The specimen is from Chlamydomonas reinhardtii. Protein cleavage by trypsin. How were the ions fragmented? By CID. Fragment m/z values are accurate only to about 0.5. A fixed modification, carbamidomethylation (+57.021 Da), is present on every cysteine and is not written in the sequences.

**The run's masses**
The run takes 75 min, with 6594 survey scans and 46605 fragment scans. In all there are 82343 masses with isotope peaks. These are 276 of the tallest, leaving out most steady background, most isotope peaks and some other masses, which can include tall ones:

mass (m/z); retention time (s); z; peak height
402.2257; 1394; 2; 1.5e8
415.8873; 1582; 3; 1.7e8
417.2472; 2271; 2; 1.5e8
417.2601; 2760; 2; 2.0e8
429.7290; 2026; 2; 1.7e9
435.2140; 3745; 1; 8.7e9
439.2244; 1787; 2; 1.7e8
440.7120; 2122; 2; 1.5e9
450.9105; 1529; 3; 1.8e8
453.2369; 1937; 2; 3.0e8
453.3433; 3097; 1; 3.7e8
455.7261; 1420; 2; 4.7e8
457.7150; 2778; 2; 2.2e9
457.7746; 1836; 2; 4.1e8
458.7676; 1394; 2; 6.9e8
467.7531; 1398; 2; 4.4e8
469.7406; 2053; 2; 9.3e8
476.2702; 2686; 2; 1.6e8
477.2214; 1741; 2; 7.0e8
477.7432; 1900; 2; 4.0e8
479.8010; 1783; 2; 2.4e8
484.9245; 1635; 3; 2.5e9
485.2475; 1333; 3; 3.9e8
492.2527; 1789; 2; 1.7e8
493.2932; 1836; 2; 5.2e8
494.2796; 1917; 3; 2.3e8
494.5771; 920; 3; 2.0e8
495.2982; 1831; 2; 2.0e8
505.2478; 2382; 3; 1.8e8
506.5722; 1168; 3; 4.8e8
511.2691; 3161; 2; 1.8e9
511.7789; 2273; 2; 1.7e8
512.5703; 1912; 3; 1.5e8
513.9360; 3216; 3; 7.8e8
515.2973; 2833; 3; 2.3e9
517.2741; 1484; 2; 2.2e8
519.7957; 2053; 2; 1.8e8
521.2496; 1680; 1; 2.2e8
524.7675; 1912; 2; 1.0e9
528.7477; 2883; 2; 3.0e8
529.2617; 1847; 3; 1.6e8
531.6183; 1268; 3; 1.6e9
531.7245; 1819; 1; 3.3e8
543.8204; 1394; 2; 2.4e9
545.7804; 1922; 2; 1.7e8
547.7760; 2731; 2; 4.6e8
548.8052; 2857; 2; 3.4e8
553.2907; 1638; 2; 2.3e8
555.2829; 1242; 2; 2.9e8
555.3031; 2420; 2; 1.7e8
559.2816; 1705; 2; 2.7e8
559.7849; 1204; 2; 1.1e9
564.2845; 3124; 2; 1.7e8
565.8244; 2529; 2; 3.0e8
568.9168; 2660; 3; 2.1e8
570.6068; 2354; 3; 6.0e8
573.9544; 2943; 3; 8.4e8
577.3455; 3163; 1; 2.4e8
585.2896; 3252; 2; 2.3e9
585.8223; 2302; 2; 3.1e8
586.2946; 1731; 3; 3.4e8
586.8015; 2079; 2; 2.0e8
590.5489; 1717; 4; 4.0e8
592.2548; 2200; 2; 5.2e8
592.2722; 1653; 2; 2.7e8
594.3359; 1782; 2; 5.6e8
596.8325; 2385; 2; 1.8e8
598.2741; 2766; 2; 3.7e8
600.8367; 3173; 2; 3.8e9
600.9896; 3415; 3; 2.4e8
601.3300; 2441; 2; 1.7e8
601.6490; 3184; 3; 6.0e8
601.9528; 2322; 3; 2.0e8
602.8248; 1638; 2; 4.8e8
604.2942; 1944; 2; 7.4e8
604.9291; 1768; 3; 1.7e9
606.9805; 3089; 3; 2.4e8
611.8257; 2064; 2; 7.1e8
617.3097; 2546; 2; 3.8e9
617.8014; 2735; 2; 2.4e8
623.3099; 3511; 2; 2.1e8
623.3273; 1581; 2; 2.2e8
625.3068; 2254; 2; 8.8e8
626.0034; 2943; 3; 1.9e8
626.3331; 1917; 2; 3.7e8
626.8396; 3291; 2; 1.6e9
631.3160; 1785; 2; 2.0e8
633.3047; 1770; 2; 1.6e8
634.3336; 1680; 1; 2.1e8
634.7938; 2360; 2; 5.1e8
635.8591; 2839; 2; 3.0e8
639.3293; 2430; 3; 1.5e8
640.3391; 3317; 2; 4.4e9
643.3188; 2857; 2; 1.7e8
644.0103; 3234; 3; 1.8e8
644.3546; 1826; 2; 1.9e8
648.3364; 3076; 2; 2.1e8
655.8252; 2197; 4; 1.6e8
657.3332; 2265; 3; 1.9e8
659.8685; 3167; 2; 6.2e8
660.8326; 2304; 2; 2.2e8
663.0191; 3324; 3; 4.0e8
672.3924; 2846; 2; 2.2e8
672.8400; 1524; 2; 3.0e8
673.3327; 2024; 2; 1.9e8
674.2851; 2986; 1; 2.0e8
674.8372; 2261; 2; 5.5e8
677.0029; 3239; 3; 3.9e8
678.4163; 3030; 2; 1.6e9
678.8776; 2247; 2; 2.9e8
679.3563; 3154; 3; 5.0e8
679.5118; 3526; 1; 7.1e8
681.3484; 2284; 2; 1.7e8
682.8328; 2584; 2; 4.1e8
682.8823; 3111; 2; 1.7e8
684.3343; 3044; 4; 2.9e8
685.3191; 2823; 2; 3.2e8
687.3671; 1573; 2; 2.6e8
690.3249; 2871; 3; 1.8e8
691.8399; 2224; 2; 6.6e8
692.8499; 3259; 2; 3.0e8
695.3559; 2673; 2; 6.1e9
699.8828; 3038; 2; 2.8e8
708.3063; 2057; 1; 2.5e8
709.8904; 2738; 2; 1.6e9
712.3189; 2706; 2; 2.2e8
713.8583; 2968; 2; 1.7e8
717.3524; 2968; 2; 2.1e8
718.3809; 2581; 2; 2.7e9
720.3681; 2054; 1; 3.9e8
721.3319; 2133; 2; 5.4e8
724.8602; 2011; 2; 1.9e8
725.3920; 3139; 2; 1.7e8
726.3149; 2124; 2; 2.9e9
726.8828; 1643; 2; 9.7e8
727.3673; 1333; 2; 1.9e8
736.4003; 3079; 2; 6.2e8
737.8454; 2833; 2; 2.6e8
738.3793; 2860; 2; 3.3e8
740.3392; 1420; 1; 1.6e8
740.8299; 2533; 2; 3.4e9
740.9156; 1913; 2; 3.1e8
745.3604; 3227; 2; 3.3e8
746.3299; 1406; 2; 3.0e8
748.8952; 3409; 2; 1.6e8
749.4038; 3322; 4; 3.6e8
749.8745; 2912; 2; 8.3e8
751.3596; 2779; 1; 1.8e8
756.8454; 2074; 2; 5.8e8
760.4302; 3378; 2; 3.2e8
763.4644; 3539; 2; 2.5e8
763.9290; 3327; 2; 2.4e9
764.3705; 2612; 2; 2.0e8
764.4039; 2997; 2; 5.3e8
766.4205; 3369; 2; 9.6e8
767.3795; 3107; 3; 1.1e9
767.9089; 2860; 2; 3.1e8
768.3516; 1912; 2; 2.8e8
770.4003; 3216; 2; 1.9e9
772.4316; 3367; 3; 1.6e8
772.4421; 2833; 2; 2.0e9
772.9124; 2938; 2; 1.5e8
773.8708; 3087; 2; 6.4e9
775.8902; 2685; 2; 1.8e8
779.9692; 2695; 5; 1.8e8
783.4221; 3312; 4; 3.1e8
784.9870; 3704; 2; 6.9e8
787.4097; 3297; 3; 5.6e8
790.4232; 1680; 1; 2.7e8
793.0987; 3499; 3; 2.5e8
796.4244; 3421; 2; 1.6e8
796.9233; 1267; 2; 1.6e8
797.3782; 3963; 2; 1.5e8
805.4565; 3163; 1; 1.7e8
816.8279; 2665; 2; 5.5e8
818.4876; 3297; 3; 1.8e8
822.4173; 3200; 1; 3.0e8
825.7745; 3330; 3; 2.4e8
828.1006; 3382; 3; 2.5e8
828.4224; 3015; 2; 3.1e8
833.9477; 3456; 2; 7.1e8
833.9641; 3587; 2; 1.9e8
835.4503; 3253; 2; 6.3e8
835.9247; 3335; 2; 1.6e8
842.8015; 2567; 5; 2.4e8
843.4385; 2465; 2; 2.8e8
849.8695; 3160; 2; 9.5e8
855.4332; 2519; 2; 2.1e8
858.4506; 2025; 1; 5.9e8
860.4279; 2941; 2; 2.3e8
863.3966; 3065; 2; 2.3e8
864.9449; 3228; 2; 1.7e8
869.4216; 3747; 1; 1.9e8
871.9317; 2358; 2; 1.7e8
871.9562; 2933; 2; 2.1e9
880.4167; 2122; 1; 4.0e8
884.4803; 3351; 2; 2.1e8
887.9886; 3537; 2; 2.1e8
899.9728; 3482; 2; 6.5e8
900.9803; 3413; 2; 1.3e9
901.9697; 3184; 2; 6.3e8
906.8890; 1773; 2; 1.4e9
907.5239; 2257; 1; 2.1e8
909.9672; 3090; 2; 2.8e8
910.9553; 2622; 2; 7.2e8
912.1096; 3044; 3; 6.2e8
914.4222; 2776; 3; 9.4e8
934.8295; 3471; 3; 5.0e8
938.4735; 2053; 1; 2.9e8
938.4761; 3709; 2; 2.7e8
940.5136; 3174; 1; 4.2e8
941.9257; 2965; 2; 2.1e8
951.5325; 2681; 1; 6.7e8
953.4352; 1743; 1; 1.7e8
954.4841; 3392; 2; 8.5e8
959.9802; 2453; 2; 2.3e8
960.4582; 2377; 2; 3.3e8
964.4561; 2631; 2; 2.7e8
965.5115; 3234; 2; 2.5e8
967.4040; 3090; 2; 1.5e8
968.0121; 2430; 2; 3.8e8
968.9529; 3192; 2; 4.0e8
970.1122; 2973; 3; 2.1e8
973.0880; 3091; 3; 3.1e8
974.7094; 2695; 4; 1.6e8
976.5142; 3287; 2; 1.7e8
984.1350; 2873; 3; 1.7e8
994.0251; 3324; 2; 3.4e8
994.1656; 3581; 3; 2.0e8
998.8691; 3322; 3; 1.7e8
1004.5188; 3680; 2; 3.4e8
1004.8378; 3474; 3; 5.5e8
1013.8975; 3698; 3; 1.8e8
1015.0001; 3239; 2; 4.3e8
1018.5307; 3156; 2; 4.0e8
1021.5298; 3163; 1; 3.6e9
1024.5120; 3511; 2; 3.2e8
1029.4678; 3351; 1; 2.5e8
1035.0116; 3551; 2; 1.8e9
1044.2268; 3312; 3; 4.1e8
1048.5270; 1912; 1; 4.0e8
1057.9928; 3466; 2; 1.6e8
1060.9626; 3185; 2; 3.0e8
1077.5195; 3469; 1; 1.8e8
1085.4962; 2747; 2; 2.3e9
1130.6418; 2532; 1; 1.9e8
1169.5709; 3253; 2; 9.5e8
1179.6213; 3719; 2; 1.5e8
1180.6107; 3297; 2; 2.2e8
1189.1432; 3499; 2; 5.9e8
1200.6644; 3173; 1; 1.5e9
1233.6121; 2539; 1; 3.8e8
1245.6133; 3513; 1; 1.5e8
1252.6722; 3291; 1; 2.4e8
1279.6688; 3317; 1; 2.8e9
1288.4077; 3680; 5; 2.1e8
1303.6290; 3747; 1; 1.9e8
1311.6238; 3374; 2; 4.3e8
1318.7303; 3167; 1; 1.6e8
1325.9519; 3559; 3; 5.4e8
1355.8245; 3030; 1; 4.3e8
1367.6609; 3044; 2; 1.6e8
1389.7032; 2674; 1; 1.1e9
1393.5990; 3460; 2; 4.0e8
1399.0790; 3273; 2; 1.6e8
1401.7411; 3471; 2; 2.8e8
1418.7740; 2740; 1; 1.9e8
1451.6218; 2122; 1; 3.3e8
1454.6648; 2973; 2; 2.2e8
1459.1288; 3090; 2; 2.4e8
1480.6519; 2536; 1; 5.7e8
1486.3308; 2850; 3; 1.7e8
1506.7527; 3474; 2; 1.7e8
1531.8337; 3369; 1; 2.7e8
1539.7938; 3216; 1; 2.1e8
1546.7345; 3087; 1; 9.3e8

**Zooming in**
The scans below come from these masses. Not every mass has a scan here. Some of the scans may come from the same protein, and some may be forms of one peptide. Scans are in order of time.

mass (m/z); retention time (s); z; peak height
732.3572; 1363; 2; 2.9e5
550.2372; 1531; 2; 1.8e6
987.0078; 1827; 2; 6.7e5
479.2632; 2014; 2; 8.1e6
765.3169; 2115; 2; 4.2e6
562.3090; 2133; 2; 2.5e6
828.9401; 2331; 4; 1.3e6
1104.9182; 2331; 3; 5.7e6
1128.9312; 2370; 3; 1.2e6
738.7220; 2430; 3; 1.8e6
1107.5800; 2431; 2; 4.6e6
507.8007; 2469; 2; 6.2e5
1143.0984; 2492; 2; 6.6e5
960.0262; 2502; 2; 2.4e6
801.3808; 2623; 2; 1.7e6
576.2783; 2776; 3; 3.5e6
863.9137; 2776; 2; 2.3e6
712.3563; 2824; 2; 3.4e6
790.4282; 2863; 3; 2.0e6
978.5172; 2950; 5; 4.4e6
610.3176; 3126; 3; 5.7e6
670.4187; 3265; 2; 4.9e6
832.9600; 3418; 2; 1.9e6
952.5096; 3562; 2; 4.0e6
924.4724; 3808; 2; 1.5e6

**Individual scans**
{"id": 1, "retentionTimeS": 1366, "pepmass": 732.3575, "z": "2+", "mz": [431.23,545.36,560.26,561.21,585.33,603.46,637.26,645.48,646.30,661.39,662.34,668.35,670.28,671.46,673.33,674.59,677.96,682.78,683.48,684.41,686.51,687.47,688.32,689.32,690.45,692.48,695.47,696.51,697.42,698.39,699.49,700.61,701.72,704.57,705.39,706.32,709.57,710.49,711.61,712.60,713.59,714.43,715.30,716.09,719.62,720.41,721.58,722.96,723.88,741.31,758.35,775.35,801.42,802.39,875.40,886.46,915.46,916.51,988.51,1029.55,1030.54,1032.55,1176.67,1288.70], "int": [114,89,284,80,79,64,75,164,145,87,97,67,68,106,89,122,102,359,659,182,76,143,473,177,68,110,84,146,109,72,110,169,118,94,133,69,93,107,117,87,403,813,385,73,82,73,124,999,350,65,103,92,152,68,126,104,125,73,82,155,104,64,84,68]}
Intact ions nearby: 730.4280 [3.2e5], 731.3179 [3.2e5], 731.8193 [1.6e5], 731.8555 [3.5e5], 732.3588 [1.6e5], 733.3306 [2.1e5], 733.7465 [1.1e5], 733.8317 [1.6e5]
Assigned peaks: y3 431.23 | y4 560.26 | y5 688.32 | y6 801.42 | y7 915.46 | y8 1029.55 | y9 1176.67 | y11^2 696.51 | b6 662.34 | b7 775.35 | b9 1032.55 | b11 1288.70 | y5-H2O 670.28 | b7-NH3 758.35 | b8-NH3 886.46 | a8 875.40 | precursor-H2O^2 722.96 | y4 13C 561.21 | y5 13C 689.32 | y6 13C 802.39 | y7 13C 916.51 | y8 13C 1030.54
Matches:
* ATNFNNIQEQQR selected as M+1 | confident
From: Uncharacterized protein (CHLRE_07g357450v5, A0A2K3DLS5)

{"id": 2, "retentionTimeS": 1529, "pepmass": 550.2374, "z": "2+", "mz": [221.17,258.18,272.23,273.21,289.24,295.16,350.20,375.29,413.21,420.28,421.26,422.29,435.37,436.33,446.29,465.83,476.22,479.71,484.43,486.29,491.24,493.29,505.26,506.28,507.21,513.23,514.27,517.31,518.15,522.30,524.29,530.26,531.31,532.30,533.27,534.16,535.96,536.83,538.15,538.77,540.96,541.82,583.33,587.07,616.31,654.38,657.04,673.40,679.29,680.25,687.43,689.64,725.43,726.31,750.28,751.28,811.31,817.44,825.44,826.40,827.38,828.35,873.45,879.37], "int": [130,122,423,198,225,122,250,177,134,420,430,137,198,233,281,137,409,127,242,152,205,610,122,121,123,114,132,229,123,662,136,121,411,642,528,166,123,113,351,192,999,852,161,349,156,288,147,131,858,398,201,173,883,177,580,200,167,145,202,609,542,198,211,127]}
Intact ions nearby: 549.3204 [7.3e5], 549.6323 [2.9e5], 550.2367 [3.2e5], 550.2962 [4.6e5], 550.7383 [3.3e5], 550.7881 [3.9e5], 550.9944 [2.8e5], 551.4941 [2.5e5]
Assigned peaks: y3 289.24 | y4 420.28 | y5 491.24 | y7 679.29 | y8 750.28 | y9 879.37 | b2 221.17 | b3 350.20 | b4 421.26 | b8 811.31 | precursor-H2O^2 540.96 | b4 13C 422.29 | y8 13C 751.28
Matches:
* YGEAMGAMGGR | confident
From: MI domain-containing protein (CHLRE_12g529950v5, A0A2K3D4R1)

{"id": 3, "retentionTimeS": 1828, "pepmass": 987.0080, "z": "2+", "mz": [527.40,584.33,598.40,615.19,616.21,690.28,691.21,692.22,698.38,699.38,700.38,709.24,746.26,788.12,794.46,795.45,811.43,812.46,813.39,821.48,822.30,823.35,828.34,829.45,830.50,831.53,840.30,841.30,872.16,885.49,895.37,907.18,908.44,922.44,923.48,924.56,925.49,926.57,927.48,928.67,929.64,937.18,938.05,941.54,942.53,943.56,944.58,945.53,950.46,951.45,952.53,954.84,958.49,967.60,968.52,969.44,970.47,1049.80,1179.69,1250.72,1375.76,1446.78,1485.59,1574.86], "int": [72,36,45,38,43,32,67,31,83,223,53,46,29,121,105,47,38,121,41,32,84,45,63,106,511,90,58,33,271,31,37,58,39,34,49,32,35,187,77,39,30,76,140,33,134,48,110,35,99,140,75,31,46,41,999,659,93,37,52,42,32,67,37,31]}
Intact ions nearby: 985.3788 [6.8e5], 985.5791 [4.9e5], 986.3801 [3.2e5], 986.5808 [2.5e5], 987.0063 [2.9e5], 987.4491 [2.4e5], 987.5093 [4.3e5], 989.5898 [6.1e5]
Assigned peaks: y5 527.40 | y6 598.40 | y9 923.48 | y12 1250.72 | y15 1574.86 | y15^2 788.12 | y17^2 872.16 | b9 922.44 | b13 1375.76 | b14 1446.78 | b18^2 942.53 | b8 or y8 794.46 | y9 13C 924.56
Matches:
* TEPAPQVAQQEPVAPSRPA | fairly confident
From: MI domain-containing protein (CHLRE_12g529950v5, A0A2K3D4R1)

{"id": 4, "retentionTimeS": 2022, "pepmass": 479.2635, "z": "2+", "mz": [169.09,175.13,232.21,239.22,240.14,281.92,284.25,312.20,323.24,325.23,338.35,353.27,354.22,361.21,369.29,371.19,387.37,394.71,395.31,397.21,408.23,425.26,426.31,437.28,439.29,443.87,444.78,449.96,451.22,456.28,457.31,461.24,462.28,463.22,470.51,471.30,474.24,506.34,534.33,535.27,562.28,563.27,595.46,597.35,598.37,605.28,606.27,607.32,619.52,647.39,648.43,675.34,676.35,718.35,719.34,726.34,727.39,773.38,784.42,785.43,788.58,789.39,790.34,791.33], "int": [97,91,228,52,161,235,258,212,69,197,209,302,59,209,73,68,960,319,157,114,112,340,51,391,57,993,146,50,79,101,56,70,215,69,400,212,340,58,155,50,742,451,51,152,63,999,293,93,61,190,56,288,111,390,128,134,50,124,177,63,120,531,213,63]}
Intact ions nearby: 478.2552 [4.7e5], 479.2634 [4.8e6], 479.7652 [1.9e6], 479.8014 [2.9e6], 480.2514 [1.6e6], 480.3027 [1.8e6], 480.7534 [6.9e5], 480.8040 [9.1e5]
Assigned peaks: y1 175.13 | y2 232.21 | y3 361.21 | y4 474.24 | y5 605.28 | y6 718.35 | y7 789.39 | y7^2 395.31 | y8^2 443.87 | b2 169.09 | b3 240.14 | b4 353.27 | b6 597.35 | b7 726.34 | a4 325.23 | y4-H2O or a5 456.28 | precursor-H2O^2 470.51 | b4 13C 354.22 | b6 13C 598.37 | y5 13C 606.27 | y6 13C 719.34 | b7 13C 727.39 | y7 13C 790.34
Matches:
* APALMLEGR | confident
From: Protein kinase domain-containing protein (CHLRE_01g017750v5, A0A2K3E5X3)

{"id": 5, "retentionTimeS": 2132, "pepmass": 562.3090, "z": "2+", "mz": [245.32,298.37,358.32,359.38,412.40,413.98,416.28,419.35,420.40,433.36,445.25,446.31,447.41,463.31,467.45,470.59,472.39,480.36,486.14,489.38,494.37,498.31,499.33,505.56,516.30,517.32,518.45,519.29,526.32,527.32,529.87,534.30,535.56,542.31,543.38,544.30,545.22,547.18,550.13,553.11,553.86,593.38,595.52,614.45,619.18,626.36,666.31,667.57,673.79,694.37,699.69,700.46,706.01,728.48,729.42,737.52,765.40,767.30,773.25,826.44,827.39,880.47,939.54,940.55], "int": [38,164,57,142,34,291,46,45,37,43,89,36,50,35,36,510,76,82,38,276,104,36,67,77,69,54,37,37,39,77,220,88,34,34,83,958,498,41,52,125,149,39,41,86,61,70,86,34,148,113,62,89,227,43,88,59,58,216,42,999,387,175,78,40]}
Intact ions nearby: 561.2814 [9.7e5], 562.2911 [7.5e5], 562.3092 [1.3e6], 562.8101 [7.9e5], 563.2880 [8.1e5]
Assigned peaks: y3 359.38 | y4 472.39 | y5 543.38 | y6 614.45 | y7 729.42 | y8 826.44 | y8^2 413.98 | y9 939.54 | y9^2 470.59 | b3 298.37 | b8 765.40 | y5-NH3 526.32 | a8 737.52 | y8 13C 827.39 | y9 13C 940.55
Matches:
* SPLPDAALPSR | confident
From: Protein kinase domain-containing protein (CHLRE_01g017750v5, A0A2K3E5X3)

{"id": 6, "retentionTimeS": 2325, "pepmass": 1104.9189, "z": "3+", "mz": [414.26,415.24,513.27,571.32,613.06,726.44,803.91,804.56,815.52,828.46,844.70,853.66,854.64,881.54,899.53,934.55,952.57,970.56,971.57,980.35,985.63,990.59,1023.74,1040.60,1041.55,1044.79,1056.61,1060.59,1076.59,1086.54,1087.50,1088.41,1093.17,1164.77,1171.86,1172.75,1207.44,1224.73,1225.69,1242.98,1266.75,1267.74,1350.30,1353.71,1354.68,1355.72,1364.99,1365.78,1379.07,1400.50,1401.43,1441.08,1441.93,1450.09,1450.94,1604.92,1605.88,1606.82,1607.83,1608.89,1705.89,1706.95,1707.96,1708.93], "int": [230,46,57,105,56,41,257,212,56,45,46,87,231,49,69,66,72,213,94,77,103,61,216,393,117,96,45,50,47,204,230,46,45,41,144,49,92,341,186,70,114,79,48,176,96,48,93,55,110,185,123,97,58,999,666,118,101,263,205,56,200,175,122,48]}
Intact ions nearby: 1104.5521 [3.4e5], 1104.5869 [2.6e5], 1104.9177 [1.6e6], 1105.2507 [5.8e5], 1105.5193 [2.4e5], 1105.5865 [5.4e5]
Assigned peaks: y4 414.26 | y5 513.27 | y8 726.44 | y11 985.63 | y12 1056.61 | y14 1224.73 | y14^2 613.06 | y15 1353.71 | y18 1606.82 | y18^2 803.91 | y19^2 854.64 | y23^2 1023.74 | y26^2 1171.86 | y27^2 1207.44 | y28^2 1242.98 | y31^2 1350.30 | y32^2 1379.07 | b11 828.46 | b12 899.53 | b13 970.56 | b16 1266.75 | b20 1604.92 | b21 1705.89 | b21^2 853.66 | b24^2 980.35 | b25^2 1044.79 | b26^2 1093.17 | b33^2 1364.99 | b34^2 1400.50 | b35^2 1450.09 | b12-H2O 881.54 | b21-H2O^2 844.70 | y4 13C 415.24 | b13 13C 971.57 | y14 13C 1225.69 | b16 13C 1267.74 | y15 13C 1354.68 | y18 13C 1607.83 | b21 13C 1706.95
Matches:
* TAAAAAVGSGAAAKPAPAGITPGVEPAAGSDAAAVPAAR selected as M+1 | fairly confident
From: Protein kinase domain-containing protein (CHLRE_01g017750v5, A0A2K3E5X3)

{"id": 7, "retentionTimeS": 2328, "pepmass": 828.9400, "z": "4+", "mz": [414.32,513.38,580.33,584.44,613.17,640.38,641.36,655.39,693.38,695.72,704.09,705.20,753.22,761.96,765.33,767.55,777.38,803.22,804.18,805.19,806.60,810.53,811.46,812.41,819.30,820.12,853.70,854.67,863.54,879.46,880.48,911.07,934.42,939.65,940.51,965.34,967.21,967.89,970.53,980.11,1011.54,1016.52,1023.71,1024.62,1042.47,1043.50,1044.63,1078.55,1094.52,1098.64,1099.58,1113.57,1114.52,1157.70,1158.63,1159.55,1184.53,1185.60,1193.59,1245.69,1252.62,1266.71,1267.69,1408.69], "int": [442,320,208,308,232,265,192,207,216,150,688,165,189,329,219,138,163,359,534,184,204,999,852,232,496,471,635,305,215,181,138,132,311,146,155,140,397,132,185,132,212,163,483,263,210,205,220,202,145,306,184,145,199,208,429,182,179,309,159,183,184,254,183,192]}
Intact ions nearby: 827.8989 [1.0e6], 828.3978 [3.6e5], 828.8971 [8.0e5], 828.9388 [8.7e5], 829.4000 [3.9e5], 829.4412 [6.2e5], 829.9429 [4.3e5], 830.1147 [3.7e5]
Assigned peaks: y4 414.32 | y5 513.38 | y6 584.44 | y7 655.39 | y18^2 804.18 | y20^2 911.07 | y21^2 939.65 | y23^2 1023.71 | b13 970.53 | b14 1098.64 | b16 1266.71 | b20^2 803.22 | b21^2 853.70 | b24^2 980.11 | b25^2 1044.63 | b14 13C 1099.58 | b16 13C 1267.69
Matches:
* TAAAAAVGSGAAAKPAPAGITPGVEPAAGSDAAAVPAAR selected as M+1 | fairly confident
From: Protein kinase domain-containing protein (CHLRE_01g017750v5, A0A2K3E5X3)

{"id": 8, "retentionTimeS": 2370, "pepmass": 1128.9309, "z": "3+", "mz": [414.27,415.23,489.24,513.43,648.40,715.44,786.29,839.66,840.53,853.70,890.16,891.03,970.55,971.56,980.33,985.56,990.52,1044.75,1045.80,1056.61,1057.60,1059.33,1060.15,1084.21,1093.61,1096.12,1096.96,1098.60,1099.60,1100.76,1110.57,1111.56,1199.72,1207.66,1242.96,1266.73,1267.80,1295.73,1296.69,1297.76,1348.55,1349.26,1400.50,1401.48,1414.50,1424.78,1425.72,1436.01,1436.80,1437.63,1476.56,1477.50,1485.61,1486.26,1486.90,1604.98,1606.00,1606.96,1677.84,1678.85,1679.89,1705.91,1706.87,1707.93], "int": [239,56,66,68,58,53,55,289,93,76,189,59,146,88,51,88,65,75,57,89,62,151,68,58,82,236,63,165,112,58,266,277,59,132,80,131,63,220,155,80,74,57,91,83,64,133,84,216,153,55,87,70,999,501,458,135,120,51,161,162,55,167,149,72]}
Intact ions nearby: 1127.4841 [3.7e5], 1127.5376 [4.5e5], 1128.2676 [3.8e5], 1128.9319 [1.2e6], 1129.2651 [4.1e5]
Assigned peaks: y4 414.27 | y5 513.43 | y11 985.56 | y12 1056.61 | y15 1295.73 | y15^2 648.40 | y16 1424.78 | y19 1677.84 | y19^2 839.66 | y20^2 890.16 | y24^2 1059.33 | y28^2 1242.96 | y33^2 1414.50 | b13 970.55 | b14 1098.60 | b16 1266.73 | b21 1705.91 | b21^2 853.70 | b24^2 980.33 | b25^2 1044.75 | b29^2 1199.72 | b34^2 1400.50 | b35^2 1436.01 | b36^2 1485.61 | y13-NH3 1110.57 | b26-H2O^2 1084.21 | b36-H2O^2 1476.56 | b39^2 or b20 1604.98 | y4 13C 415.23 | b13 13C 971.56 | y12 13C 1057.60 | b14 13C 1099.60 | b16 13C 1267.80 | y15 13C 1296.69 | y16 13C 1425.72 | y19 13C 1678.85 | b21 13C 1706.87
Matches:
* TAAAAAVGSGAAAKPAPAGITPGVEPAAAGSDAAAVPAAR selected as M+2 | fairly confident
From: a variant or close relative of Protein kinase domain-containing protein (CHLRE_01g017750v5, A0A2K3E5X3)

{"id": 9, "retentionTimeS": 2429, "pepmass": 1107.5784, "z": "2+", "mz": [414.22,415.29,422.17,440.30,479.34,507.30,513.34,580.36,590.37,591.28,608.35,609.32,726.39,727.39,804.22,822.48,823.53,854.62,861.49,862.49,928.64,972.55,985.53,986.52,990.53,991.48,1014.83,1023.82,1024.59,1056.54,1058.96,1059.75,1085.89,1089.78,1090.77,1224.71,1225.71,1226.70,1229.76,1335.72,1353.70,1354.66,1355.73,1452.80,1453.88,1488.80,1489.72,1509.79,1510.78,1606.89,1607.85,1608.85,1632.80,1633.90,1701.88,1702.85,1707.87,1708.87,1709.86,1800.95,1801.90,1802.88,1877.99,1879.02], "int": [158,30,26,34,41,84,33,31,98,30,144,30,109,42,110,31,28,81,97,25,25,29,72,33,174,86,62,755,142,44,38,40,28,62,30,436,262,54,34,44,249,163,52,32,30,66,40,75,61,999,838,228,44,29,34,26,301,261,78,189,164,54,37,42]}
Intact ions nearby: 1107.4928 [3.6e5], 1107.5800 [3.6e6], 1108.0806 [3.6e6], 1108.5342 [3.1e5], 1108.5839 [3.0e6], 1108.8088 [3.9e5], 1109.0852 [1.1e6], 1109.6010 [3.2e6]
Assigned peaks: y4 414.22 | y5 513.34 | y8 726.39 | y10 928.64 | y11 985.53 | y12 1056.54 | y14 1224.71 | y15 1353.70 | y16 1452.80 | y17 1509.79 | y18 1606.89 | y18^2 804.22 | y19 1707.87 | y19^2 854.62 | y21 1877.99 | y23^2 1023.82 | y24^2 1058.96 | b6 507.30 | b7 608.35 | b10 861.49 | b11 990.53 | b14 1229.76 | b17 1488.80 | b20 1701.88 | b21 1800.95 | y15-H2O 1335.72 | b7-H2O 590.37 | b11-H2O 972.55 | a6 479.34 | a7 580.36 | y4 13C 415.29 | b7 13C 609.32 | y8 13C 727.39 | b10 13C 862.49 | y11 13C 986.52 | b11 13C 991.48 | y14 13C 1225.71 | y15 13C 1354.66 | y16 13C 1453.88 | b17 13C 1489.72 | y17 13C 1510.78 | y18 13C 1607.85 | b20 13C 1702.85 | y19 13C 1708.87 | b21 13C 1801.90 | y21 13C 1879.02
Matches:
* PAPAGITPGVEPAAGSDAAAVPAAR | confident
From: Protein kinase domain-containing protein (CHLRE_01g017750v5, A0A2K3E5X3)

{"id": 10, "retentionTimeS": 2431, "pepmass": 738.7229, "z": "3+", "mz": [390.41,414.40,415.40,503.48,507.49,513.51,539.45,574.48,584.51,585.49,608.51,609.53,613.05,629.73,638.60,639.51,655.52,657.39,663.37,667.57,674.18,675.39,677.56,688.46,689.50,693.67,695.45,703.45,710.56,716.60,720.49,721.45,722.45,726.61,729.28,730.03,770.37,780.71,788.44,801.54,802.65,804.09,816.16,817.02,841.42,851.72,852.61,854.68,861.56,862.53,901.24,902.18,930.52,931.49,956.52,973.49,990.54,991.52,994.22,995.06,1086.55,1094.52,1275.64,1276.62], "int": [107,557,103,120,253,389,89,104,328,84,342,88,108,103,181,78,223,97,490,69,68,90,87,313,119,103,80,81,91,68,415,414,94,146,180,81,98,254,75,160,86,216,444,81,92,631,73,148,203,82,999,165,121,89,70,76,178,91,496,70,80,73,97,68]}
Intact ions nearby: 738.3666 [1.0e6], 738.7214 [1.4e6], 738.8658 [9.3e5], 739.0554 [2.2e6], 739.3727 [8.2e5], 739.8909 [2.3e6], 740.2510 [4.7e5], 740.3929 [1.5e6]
Same neutral mass as scan 9, in a different charge state and at about the same time. The peaks in common include that scan's b7, b10, b11, y4, y5, y8, y18^2 and y19^2.
Assigned peaks: y4 414.40 | y5 513.51 | y6 584.51 | y7 655.52 | y8 726.61 | y14^2 613.05 | y18^2 804.09 | y19^2 854.68 | b6 507.49 | b7 608.51 | b10 861.56 | b11 990.54 | b18^2 780.71 | b19^2 816.16 | b20^2 851.72 | b21^2 901.24 | y15^2 or a8 677.56 | y4 13C 415.40 | y6 13C 585.49 | b7 13C 609.53 | b10 13C 862.53 | b11 13C 991.52
Matches:
* PAPAGITPGVEPAAGSDAAAVPAAR | fairly confident
From: Protein kinase domain-containing protein (CHLRE_01g017750v5, A0A2K3E5X3)

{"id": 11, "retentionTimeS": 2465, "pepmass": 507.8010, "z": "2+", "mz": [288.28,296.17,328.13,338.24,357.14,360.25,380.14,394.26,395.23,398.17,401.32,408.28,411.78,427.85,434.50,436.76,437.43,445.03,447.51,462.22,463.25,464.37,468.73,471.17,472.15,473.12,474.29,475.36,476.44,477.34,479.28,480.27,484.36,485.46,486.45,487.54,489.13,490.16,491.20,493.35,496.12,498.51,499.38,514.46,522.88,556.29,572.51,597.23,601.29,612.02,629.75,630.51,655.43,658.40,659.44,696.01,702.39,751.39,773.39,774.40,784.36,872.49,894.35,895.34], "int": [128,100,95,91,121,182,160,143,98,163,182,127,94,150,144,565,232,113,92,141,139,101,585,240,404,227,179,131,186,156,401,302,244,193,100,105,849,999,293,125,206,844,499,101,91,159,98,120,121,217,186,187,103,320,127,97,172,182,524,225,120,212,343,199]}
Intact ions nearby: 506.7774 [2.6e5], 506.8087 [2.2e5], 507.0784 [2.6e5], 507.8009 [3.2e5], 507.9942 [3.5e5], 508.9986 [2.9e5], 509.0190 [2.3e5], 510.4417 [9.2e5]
Assigned peaks: y2 288.28 | y3 401.32 | y4 514.46 | y5 601.29 | y6 658.40 | y7 773.39 | y8 872.49 | y8^2 436.76 | y9^2 472.15 | b4 357.14 | precursor-H2O^2 498.51 | y6 13C 659.44 | y7 13C 774.40
Matches:
* AAVDGSLLLR | confident
From: Uncharacterized protein (CHLRE_07g357450v5, A0A2K3DLS5)

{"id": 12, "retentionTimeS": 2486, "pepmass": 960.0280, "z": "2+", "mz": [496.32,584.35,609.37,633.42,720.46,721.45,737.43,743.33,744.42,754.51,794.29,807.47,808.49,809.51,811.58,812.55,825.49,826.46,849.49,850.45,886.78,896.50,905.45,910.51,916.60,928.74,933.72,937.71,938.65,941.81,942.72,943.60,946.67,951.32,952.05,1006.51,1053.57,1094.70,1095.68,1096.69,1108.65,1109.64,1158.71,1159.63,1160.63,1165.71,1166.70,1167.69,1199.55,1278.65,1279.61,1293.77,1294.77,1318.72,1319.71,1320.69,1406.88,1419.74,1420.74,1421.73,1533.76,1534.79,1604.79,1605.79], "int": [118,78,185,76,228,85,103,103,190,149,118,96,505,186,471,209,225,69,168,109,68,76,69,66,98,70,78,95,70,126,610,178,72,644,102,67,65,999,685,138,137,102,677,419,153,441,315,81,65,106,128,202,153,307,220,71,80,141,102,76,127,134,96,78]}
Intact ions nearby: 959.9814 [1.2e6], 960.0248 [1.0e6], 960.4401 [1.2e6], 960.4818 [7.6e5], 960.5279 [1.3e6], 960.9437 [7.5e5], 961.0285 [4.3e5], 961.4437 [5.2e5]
Assigned peaks: y9 811.58 | y10 910.51 | y12 1094.70 | y13 1165.71 | y14 1293.77 | y15 1406.88 | y16 1534.79 | b7 825.49 | b10 1108.65 | b4-NH3 496.32 | b5-NH3 609.37 | b6-NH3 737.43 | b7-H2O 807.47 | b7-NH3 808.49 | b8-NH3 905.45 | y8 or b6 754.51 | precursor-H2O^2 951.32 | b7-NH3 13C 809.51 | y9 13C 812.55 | b7 13C 826.46 | y12 13C 1095.68 | b10 13C 1109.64 | y13 13C 1166.70 | y14 13C 1294.77
Matches:
* QQQQLQAPSVGPAAAAVVR | fairly confident
From: a variant or close relative of Protein kinase domain-containing protein (CHLRE_01g017750v5, A0A2K3E5X3)

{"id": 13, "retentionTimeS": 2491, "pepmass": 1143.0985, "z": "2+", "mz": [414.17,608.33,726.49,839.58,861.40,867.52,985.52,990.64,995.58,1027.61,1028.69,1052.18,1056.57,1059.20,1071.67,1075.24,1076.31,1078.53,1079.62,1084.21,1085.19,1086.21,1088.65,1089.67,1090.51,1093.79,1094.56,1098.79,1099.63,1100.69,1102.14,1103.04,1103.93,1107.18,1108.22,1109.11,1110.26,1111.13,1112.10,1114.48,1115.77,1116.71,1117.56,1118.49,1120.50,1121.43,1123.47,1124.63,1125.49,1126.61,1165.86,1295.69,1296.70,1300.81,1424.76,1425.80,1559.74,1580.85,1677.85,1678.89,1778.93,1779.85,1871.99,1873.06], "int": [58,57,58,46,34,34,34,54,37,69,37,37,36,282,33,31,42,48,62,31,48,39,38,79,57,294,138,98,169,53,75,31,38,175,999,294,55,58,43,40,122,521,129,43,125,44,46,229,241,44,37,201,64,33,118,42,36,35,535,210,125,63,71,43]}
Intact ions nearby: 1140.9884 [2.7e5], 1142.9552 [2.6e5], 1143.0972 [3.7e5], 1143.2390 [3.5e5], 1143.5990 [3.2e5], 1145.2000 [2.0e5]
Assigned peaks: y4 414.17 | y8 726.49 | y11 985.52 | y12 1056.57 | y15 1295.69 | y16 1424.76 | y18 1580.85 | y19 1677.85 | y19^2 839.58 | y20 1778.93 | y24^2 1059.20 | b7 608.33 | b10 861.40 | b11 990.64 | b15 1300.81 | b18 1559.74 | b22 1871.99 | y15 13C 1296.70 | y16 13C 1425.80 | y19 13C 1678.89 | y20 13C 1779.85 | b22 13C 1873.06
Matches:
* PAPAGITPGVEPAAAGSDAAAVPAAR | fairly confident
From: a variant or close relative of Protein kinase domain-containing protein (CHLRE_01g017750v5, A0A2K3E5X3)

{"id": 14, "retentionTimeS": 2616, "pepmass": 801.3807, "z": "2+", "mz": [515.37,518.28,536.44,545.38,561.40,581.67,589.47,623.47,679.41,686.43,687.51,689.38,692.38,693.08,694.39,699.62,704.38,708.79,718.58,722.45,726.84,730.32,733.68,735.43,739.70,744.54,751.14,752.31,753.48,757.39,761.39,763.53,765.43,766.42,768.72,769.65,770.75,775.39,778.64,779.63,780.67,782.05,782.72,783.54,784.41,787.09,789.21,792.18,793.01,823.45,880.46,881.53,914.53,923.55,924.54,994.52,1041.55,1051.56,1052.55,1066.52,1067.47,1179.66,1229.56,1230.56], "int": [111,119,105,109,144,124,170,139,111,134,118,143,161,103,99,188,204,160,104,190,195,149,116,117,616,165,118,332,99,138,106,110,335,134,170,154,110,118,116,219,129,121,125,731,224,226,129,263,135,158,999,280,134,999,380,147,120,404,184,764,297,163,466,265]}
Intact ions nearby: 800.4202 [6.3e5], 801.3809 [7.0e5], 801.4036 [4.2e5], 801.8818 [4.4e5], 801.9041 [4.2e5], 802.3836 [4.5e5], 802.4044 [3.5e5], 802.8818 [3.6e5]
Assigned peaks: y5 623.47 | y6 752.31 | y7 823.45 | y8 880.46 | y9 1066.52 | y10 1229.56 | b5 536.44 | b6 722.45 | b5-H2O 518.28 | b6-H2O 704.38 | b7-H2O 761.39 | a6 694.39 | y6 13C 753.48 | y8 13C 881.53 | y9 13C 1067.47 | y10 13C 1230.56
Matches:
* VSSVYWGAEM(+15.99)SLEK | confident
From: Protein kinase domain-containing protein (CHLRE_01g017750v5, A0A2K3E5X3)

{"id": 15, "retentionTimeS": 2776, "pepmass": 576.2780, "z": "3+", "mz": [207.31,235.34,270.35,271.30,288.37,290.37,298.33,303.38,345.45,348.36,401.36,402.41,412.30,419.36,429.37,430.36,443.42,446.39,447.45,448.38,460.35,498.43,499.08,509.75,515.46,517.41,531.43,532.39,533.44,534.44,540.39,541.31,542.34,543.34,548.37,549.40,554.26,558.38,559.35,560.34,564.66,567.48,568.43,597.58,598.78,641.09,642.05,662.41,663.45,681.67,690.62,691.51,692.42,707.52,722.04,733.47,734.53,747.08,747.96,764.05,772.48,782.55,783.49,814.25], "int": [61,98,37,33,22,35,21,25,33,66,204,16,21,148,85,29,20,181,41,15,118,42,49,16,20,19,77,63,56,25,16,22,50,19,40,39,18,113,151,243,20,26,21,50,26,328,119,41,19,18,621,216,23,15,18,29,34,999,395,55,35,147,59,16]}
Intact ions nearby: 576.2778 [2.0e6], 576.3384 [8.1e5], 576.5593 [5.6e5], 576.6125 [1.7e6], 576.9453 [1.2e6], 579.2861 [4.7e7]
Assigned peaks: y4 531.43 | y5 662.41 | y6 733.47 | y9^2 597.58 | y10^2 641.09 | y11^2 690.62 | y12^2 747.08 | y13^2 782.55 | b2 235.34 | b3 348.36 | b4-H2O 429.37 | a2 207.31 | a4 419.36 | b4-H2O 13C 430.36 | y5 13C 663.45
Matches:
* YAIVSCHYAMWAVR | confident
From: Protein kinase domain-containing protein (CHLRE_01g017750v5, A0A2K3E5X3)

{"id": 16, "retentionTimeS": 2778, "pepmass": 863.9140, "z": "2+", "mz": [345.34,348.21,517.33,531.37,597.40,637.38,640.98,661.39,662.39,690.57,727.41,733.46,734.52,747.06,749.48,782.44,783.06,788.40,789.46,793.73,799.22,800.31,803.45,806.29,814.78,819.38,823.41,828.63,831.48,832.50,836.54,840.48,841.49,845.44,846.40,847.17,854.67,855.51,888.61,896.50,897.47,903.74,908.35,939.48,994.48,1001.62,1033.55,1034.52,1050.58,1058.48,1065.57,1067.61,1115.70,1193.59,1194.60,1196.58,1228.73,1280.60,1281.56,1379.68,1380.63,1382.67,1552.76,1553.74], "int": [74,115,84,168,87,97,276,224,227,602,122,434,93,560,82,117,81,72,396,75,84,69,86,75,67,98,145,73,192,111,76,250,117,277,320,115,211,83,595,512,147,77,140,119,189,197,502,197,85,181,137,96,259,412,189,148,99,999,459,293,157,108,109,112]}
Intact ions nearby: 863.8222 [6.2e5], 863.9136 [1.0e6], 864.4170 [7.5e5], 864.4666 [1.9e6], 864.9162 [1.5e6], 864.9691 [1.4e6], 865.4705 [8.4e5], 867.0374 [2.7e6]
The same neutral mass as scan 15, at another charge and at about the same time. The peaks in common include that scan's y4, y5, y6, y9^2, y10^2, y11^2, y12^2 and y13^2.
Assigned peaks: y3 345.34 | y4 531.37 | y5 662.39 | y6 733.46 | y7 896.50 | y8 1033.55 | y9 1193.59 | y9^2 597.40 | y10 1280.60 | y10^2 640.98 | y11 1379.68 | y11^2 690.57 | y12^2 747.06 | y13^2 782.44 | b3 348.21 | b7 831.48 | b8 994.48 | b9 1065.57 | b10 1196.58 | b11 1382.67 | b12^2 727.41 | b13 1552.76 | a7 803.45 | y8^2 or b5-NH3 517.33 | y6 13C 734.52 | b7 13C 832.50 | y7 13C 897.47 | y8 13C 1034.52 | y9 13C 1194.60 | y10 13C 1281.56 | y11 13C 1380.63 | b13 13C 1553.74
Matches:
* YAIVSCHYAMWAVR | confident
From: Protein kinase domain-containing protein (CHLRE_01g017750v5, A0A2K3E5X3)

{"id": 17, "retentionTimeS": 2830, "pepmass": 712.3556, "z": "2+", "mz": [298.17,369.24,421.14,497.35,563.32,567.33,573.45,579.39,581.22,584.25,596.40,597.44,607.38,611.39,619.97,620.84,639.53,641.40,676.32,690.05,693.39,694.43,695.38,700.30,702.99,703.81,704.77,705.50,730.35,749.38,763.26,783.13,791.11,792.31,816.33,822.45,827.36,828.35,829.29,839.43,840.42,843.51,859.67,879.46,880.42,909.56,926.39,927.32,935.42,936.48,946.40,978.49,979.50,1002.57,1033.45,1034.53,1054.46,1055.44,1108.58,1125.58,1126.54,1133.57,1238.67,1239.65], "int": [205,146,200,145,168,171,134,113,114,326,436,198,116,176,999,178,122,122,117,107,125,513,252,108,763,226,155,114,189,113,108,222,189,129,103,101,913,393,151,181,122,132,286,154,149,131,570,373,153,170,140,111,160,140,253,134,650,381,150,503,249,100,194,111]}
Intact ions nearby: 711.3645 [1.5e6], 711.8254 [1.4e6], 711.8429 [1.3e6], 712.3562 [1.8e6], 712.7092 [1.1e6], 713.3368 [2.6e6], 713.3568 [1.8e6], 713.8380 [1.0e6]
Assigned peaks: y3 421.14 | y4 584.25 | y6 827.36 | y7 926.39 | y8 1054.46 | y9 1125.58 | y9^2 563.32 | y10 1238.67 | y10^2 619.97 | y11^2 676.32 | b3 298.17 | b4 369.24 | b5 497.35 | b6 596.40 | b8 839.43 | b9 1002.57 | b10 1133.57 | b6-NH3 579.39 | b7-NH3 693.39 | b8-NH3 822.45 | precursor-H2O^2 702.99 | b6 13C 597.44 | y6 13C 828.35 | b8 13C 840.42 | y7 13C 927.32 | y8 13C 1055.44 | y9 13C 1126.54 | y10 13C 1239.65
Matches:
* AILAQVNEYMDR selected as M+1 | confident
From: a variant or close relative of Protein kinase domain-containing protein (CHLRE_01g017750v5, A0A2K3E5X3)

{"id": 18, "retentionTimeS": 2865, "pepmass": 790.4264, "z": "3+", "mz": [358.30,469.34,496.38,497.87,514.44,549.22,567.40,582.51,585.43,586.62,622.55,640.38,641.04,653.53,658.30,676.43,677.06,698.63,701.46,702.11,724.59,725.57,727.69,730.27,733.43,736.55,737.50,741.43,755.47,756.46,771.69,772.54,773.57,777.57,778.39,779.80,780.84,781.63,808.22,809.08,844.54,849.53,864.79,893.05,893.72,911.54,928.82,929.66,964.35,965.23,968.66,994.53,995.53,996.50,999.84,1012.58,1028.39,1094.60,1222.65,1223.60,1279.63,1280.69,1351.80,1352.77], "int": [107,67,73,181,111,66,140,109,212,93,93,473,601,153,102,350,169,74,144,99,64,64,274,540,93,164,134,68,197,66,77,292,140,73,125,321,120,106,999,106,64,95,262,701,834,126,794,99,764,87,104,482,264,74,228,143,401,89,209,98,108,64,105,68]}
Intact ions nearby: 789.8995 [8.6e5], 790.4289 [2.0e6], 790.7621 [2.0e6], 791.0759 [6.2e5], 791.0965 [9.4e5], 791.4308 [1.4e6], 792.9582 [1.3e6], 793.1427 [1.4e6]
Assigned peaks: y12^2 622.55 | y13^2 658.30 | y14^2 701.46 | y15^2 730.27 | y16^2 779.80 | y17^2 808.22 | y18^2 864.79 | y19^2 893.05 | y20^2 928.82 | y21^2 964.35 | y22^2 999.84 | y23^2 1028.39 | b8 585.43 | b10 755.47 | b12 911.54 | b20^2 741.43 | b7-H2O 496.38 | b8-H2O 567.40 | b8 13C 586.62 | b10 13C 756.46
Matches:
* AGDAGAAAGLGVGSAAGAGVRPTVFLR | confident
From: a variant or close relative of Protein kinase domain-containing protein (CHLRE_01g017750v5, A0A2K3E5X3)

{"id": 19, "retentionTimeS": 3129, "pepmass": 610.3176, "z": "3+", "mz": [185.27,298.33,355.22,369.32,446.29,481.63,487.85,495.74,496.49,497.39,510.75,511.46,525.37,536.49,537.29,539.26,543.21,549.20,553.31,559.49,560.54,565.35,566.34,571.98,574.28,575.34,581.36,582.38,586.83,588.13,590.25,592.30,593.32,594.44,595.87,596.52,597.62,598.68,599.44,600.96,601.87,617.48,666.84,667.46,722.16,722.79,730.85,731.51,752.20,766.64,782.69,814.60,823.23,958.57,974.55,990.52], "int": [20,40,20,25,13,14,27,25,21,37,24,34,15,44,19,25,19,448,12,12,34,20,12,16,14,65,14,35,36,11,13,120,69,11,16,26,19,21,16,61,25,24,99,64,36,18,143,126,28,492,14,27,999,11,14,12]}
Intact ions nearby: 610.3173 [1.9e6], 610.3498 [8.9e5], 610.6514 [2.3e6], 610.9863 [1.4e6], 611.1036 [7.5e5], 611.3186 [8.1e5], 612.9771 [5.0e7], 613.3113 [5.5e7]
Assigned peaks: y8^2 495.74 | y9^2 560.54 | y10^2 617.48 | y11^2 666.84 | y12^2 730.85 | y13^2 766.64 | y13^3 511.46 | y14^2 823.23 | y14^3 549.20 | y15^3 586.83 | b3 298.33 | b4 369.32 | b5 497.39 | b6 596.52
Matches:
* AILAQVNEYMDHLGVR | confident
From: Protein kinase domain-containing protein (CHLRE_01g017750v5, A0A2K3E5X3)

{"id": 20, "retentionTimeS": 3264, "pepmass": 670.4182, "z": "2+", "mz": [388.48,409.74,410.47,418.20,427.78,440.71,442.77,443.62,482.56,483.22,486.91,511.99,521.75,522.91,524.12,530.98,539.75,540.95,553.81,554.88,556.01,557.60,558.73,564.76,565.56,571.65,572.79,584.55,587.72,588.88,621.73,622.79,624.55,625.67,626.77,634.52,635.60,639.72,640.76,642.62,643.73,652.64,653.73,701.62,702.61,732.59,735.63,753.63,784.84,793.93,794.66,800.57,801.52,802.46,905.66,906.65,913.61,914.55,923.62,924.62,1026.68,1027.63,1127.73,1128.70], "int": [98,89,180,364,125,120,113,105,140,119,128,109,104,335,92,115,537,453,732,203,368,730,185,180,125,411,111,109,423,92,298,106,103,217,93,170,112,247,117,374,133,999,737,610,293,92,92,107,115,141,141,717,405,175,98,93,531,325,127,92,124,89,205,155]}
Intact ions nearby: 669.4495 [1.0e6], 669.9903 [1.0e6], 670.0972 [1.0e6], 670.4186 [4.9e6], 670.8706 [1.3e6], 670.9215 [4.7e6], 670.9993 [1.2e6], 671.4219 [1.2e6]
Assigned peaks: y5 587.72 | y6 701.62 | y7 800.57 | y8 913.61 | y9 1026.68 | y10 1127.73 | y10^2 564.76 | b6 639.72 | b7 753.63 | b9 923.62 | b7-H2O 735.63 | b9-H2O 905.66 | y5 13C 588.88 | b6 13C 640.76 | y6 13C 702.61 | y7 13C 801.52 | y8 13C 914.55 | b9 13C 924.62 | y9 13C 1027.63 | y10 13C 1128.70
Matches:
* VLTILVNGLLER | confident
From: Protein kinase domain-containing protein (CHLRE_01g017750v5, A0A2K3E5X3)

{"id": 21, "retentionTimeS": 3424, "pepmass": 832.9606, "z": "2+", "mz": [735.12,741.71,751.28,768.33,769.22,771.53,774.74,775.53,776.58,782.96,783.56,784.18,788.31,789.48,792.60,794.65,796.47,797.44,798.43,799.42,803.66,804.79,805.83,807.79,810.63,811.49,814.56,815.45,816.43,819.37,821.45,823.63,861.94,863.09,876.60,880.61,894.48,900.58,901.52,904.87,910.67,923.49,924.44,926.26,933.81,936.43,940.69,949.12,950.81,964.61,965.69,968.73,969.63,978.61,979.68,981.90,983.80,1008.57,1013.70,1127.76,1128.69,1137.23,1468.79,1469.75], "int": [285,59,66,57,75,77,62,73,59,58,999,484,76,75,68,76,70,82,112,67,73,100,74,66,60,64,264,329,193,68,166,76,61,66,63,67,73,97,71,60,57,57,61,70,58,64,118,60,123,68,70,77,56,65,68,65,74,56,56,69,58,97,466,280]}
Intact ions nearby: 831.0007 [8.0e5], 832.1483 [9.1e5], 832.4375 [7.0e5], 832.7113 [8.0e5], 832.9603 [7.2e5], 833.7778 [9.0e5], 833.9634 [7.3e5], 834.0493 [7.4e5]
Assigned peaks: y7 771.53 | y8 900.58 | y9 1013.70 | y10 1127.76 | y13 1468.79 | y13^2 735.12 | y14^2 783.56 | b8 894.48 | y8 13C 901.52 | y10 13C 1128.69 | y13 13C 1469.75
Matches:
* VPPEDNIEAVLEIVK | confident
From: MI domain-containing protein (CHLRE_12g529950v5, A0A2K3D4R1)

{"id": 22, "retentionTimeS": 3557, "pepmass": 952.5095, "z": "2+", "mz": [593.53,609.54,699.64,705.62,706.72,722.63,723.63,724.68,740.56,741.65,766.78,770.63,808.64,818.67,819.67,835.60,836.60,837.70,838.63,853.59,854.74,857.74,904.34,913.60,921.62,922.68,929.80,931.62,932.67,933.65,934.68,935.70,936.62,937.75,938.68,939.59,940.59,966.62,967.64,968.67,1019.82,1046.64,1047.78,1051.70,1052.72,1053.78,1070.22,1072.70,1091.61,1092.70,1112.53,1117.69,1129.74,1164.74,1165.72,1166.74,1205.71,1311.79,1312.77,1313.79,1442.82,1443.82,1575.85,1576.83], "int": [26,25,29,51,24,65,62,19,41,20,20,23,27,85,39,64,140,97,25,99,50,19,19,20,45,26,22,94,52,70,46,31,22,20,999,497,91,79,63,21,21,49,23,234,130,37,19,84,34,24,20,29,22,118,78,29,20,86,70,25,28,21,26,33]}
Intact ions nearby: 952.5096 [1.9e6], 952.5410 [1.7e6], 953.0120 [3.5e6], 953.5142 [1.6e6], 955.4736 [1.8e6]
Assigned peaks: y8 770.63 | y10 938.68 | y11 1051.70 | y12 1164.74 | y13 1311.79 | y14 1442.82 | b6 740.56 | b7 853.59 | b8 966.62 | b11 1205.71 | b15 1575.85 | y10-NH3 921.62 | b7-H2O 835.60 | b7-NH3 836.60 | b9-NH3 1046.64 | b10-NH3 1117.69 | b6 13C 741.65 | b7-NH3 13C 837.70 | b7 13C 854.74 | y10-NH3 13C 922.68 | y10 13C 939.59 | b9-NH3 13C 1047.78 | y11 13C 1052.72 | y12 13C 1165.72 | y13 13C 1312.77 | y14 13C 1443.82
Matches:
* LSNFMFLLPAAEAAVGPR | fairly confident
From: a variant or close relative of Protein kinase domain-containing protein (CHLRE_01g017750v5, A0A2K3E5X3)

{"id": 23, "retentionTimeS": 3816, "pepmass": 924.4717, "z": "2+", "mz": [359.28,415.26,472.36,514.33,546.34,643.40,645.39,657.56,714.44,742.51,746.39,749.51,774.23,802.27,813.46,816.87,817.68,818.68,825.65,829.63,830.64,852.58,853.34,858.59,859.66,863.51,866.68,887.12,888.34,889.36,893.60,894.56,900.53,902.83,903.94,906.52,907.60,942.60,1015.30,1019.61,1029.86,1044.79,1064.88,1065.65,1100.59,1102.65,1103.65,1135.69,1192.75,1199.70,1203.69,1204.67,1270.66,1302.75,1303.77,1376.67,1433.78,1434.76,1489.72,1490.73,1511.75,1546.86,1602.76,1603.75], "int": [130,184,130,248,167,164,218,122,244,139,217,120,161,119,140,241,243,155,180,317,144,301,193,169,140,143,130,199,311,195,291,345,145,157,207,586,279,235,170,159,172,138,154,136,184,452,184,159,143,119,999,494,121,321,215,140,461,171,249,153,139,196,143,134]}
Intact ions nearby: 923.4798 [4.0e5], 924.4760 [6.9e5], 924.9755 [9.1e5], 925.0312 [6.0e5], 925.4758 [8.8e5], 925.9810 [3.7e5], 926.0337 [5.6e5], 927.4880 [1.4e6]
Assigned peaks: y3 359.28 | y4 472.36 | y6 714.44 | y7 829.63 | y8 942.60 | y9 1102.65 | y10 1203.69 | y11 1302.75 | y12 1433.78 | y13 1546.86 | y13^2 774.23 | b3 415.26 | b4 546.34 | b5 645.39 | b6 746.39 | b7 906.52 | b8 1019.61 | b11 1376.67 | b12 1489.72 | b13 1602.76 | b7-H2O 888.34 | y7 13C 830.64 | b7-H2O 13C 889.36 | b7 13C 907.60 | y9 13C 1103.65 | y10 13C 1204.67 | y11 13C 1303.77 | y12 13C 1434.76 | b12 13C 1490.73 | b13 13C 1603.75
Matches:
* DWIMVTCIDELLLAR | confident
From: MI domain-containing protein (CHLRE_12g529950v5, A0A2K3D4R1)

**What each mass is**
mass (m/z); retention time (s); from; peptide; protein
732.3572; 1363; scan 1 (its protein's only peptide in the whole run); ATNFNNIQEQQR selected as M+1; Uncharacterized protein (A0A2K3DLS5) (rests on one peptide)
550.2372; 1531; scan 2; YGEAMGAMGGR; MI domain-containing protein (A0A2K3D4R1)
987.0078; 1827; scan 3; TEPAPQVAQQEPVAPSRPA; MI domain-containing protein (A0A2K3D4R1)
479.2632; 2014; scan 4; APALMLEGR; Protein kinase domain-containing protein (A0A2K3E5X3)
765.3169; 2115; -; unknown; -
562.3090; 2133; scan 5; SPLPDAALPSR; Protein kinase domain-containing protein (A0A2K3E5X3)
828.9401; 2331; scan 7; TAAAAAVGSGAAAKPAPAGITPGVEPAAGSDAAAVPAAR selected as M+1; Protein kinase domain-containing protein (A0A2K3E5X3)
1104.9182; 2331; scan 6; TAAAAAVGSGAAAKPAPAGITPGVEPAAGSDAAAVPAAR selected as M+1; Protein kinase domain-containing protein (A0A2K3E5X3)
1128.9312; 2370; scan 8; TAAAAAVGSGAAAKPAPAGITPGVEPAAAGSDAAAVPAAR selected as M+2; a variant or close relative of Protein kinase domain-containing protein (A0A2K3E5X3)
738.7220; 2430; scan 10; PAPAGITPGVEPAAGSDAAAVPAAR; Protein kinase domain-containing protein (A0A2K3E5X3)
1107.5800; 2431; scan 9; PAPAGITPGVEPAAGSDAAAVPAAR; Protein kinase domain-containing protein (A0A2K3E5X3)
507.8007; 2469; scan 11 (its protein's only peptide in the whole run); AAVDGSLLLR; Uncharacterized protein (A0A2K3DLS5) (rests on one peptide)
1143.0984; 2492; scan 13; PAPAGITPGVEPAAAGSDAAAVPAAR; a variant or close relative of Protein kinase domain-containing protein (A0A2K3E5X3)
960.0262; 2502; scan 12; QQQQLQAPSVGPAAAAVVR; a variant or close relative of Protein kinase domain-containing protein (A0A2K3E5X3)
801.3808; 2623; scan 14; VSSVYWGAEM(+15.99)SLEK; Protein kinase domain-containing protein (A0A2K3E5X3)
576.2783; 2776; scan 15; YAIVSCHYAMWAVR; Protein kinase domain-containing protein (A0A2K3E5X3)
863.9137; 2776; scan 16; YAIVSCHYAMWAVR; Protein kinase domain-containing protein (A0A2K3E5X3)
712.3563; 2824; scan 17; AILAQVNEYMDR selected as M+1; a variant or close relative of Protein kinase domain-containing protein (A0A2K3E5X3)
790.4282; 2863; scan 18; AGDAGAAAGLGVGSAAGAGVRPTVFLR; a variant or close relative of Protein kinase domain-containing protein (A0A2K3E5X3)
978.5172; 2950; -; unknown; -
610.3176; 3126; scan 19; AILAQVNEYMDHLGVR; Protein kinase domain-containing protein (A0A2K3E5X3)
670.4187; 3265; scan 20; VLTILVNGLLER; Protein kinase domain-containing protein (A0A2K3E5X3)
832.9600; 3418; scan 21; VPPEDNIEAVLEIVK; MI domain-containing protein (A0A2K3D4R1)
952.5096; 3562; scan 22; LSNFMFLLPAAEAAVGPR; a variant or close relative of Protein kinase domain-containing protein (A0A2K3E5X3)
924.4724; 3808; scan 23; DWIMVTCIDELLLAR; MI domain-containing protein (A0A2K3D4R1)

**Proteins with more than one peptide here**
- Scans 1 and 11: 2 peptides of Uncharacterized protein (CHLRE_07g357450v5, A0A2K3DLS5). These scans cover residues 10-21 and 359-368 of its 757 residues.
- Scans 2, 3, 21 and 23: 4 peptides of MI domain-containing protein (CHLRE_12g529950v5, A0A2K3D4R1). These scans cover residues 214-228, 235-249, 348-358 and 421-439 of its 644 residues.
- Scans 4, 5, 6, 7, 8, 9, 10, 12, 13, 14, 15, 16, 17, 18, 19, 20 and 22: 14 peptides of Protein kinase domain-containing protein (CHLRE_01g017750v5, A0A2K3E5X3) or of its close relatives.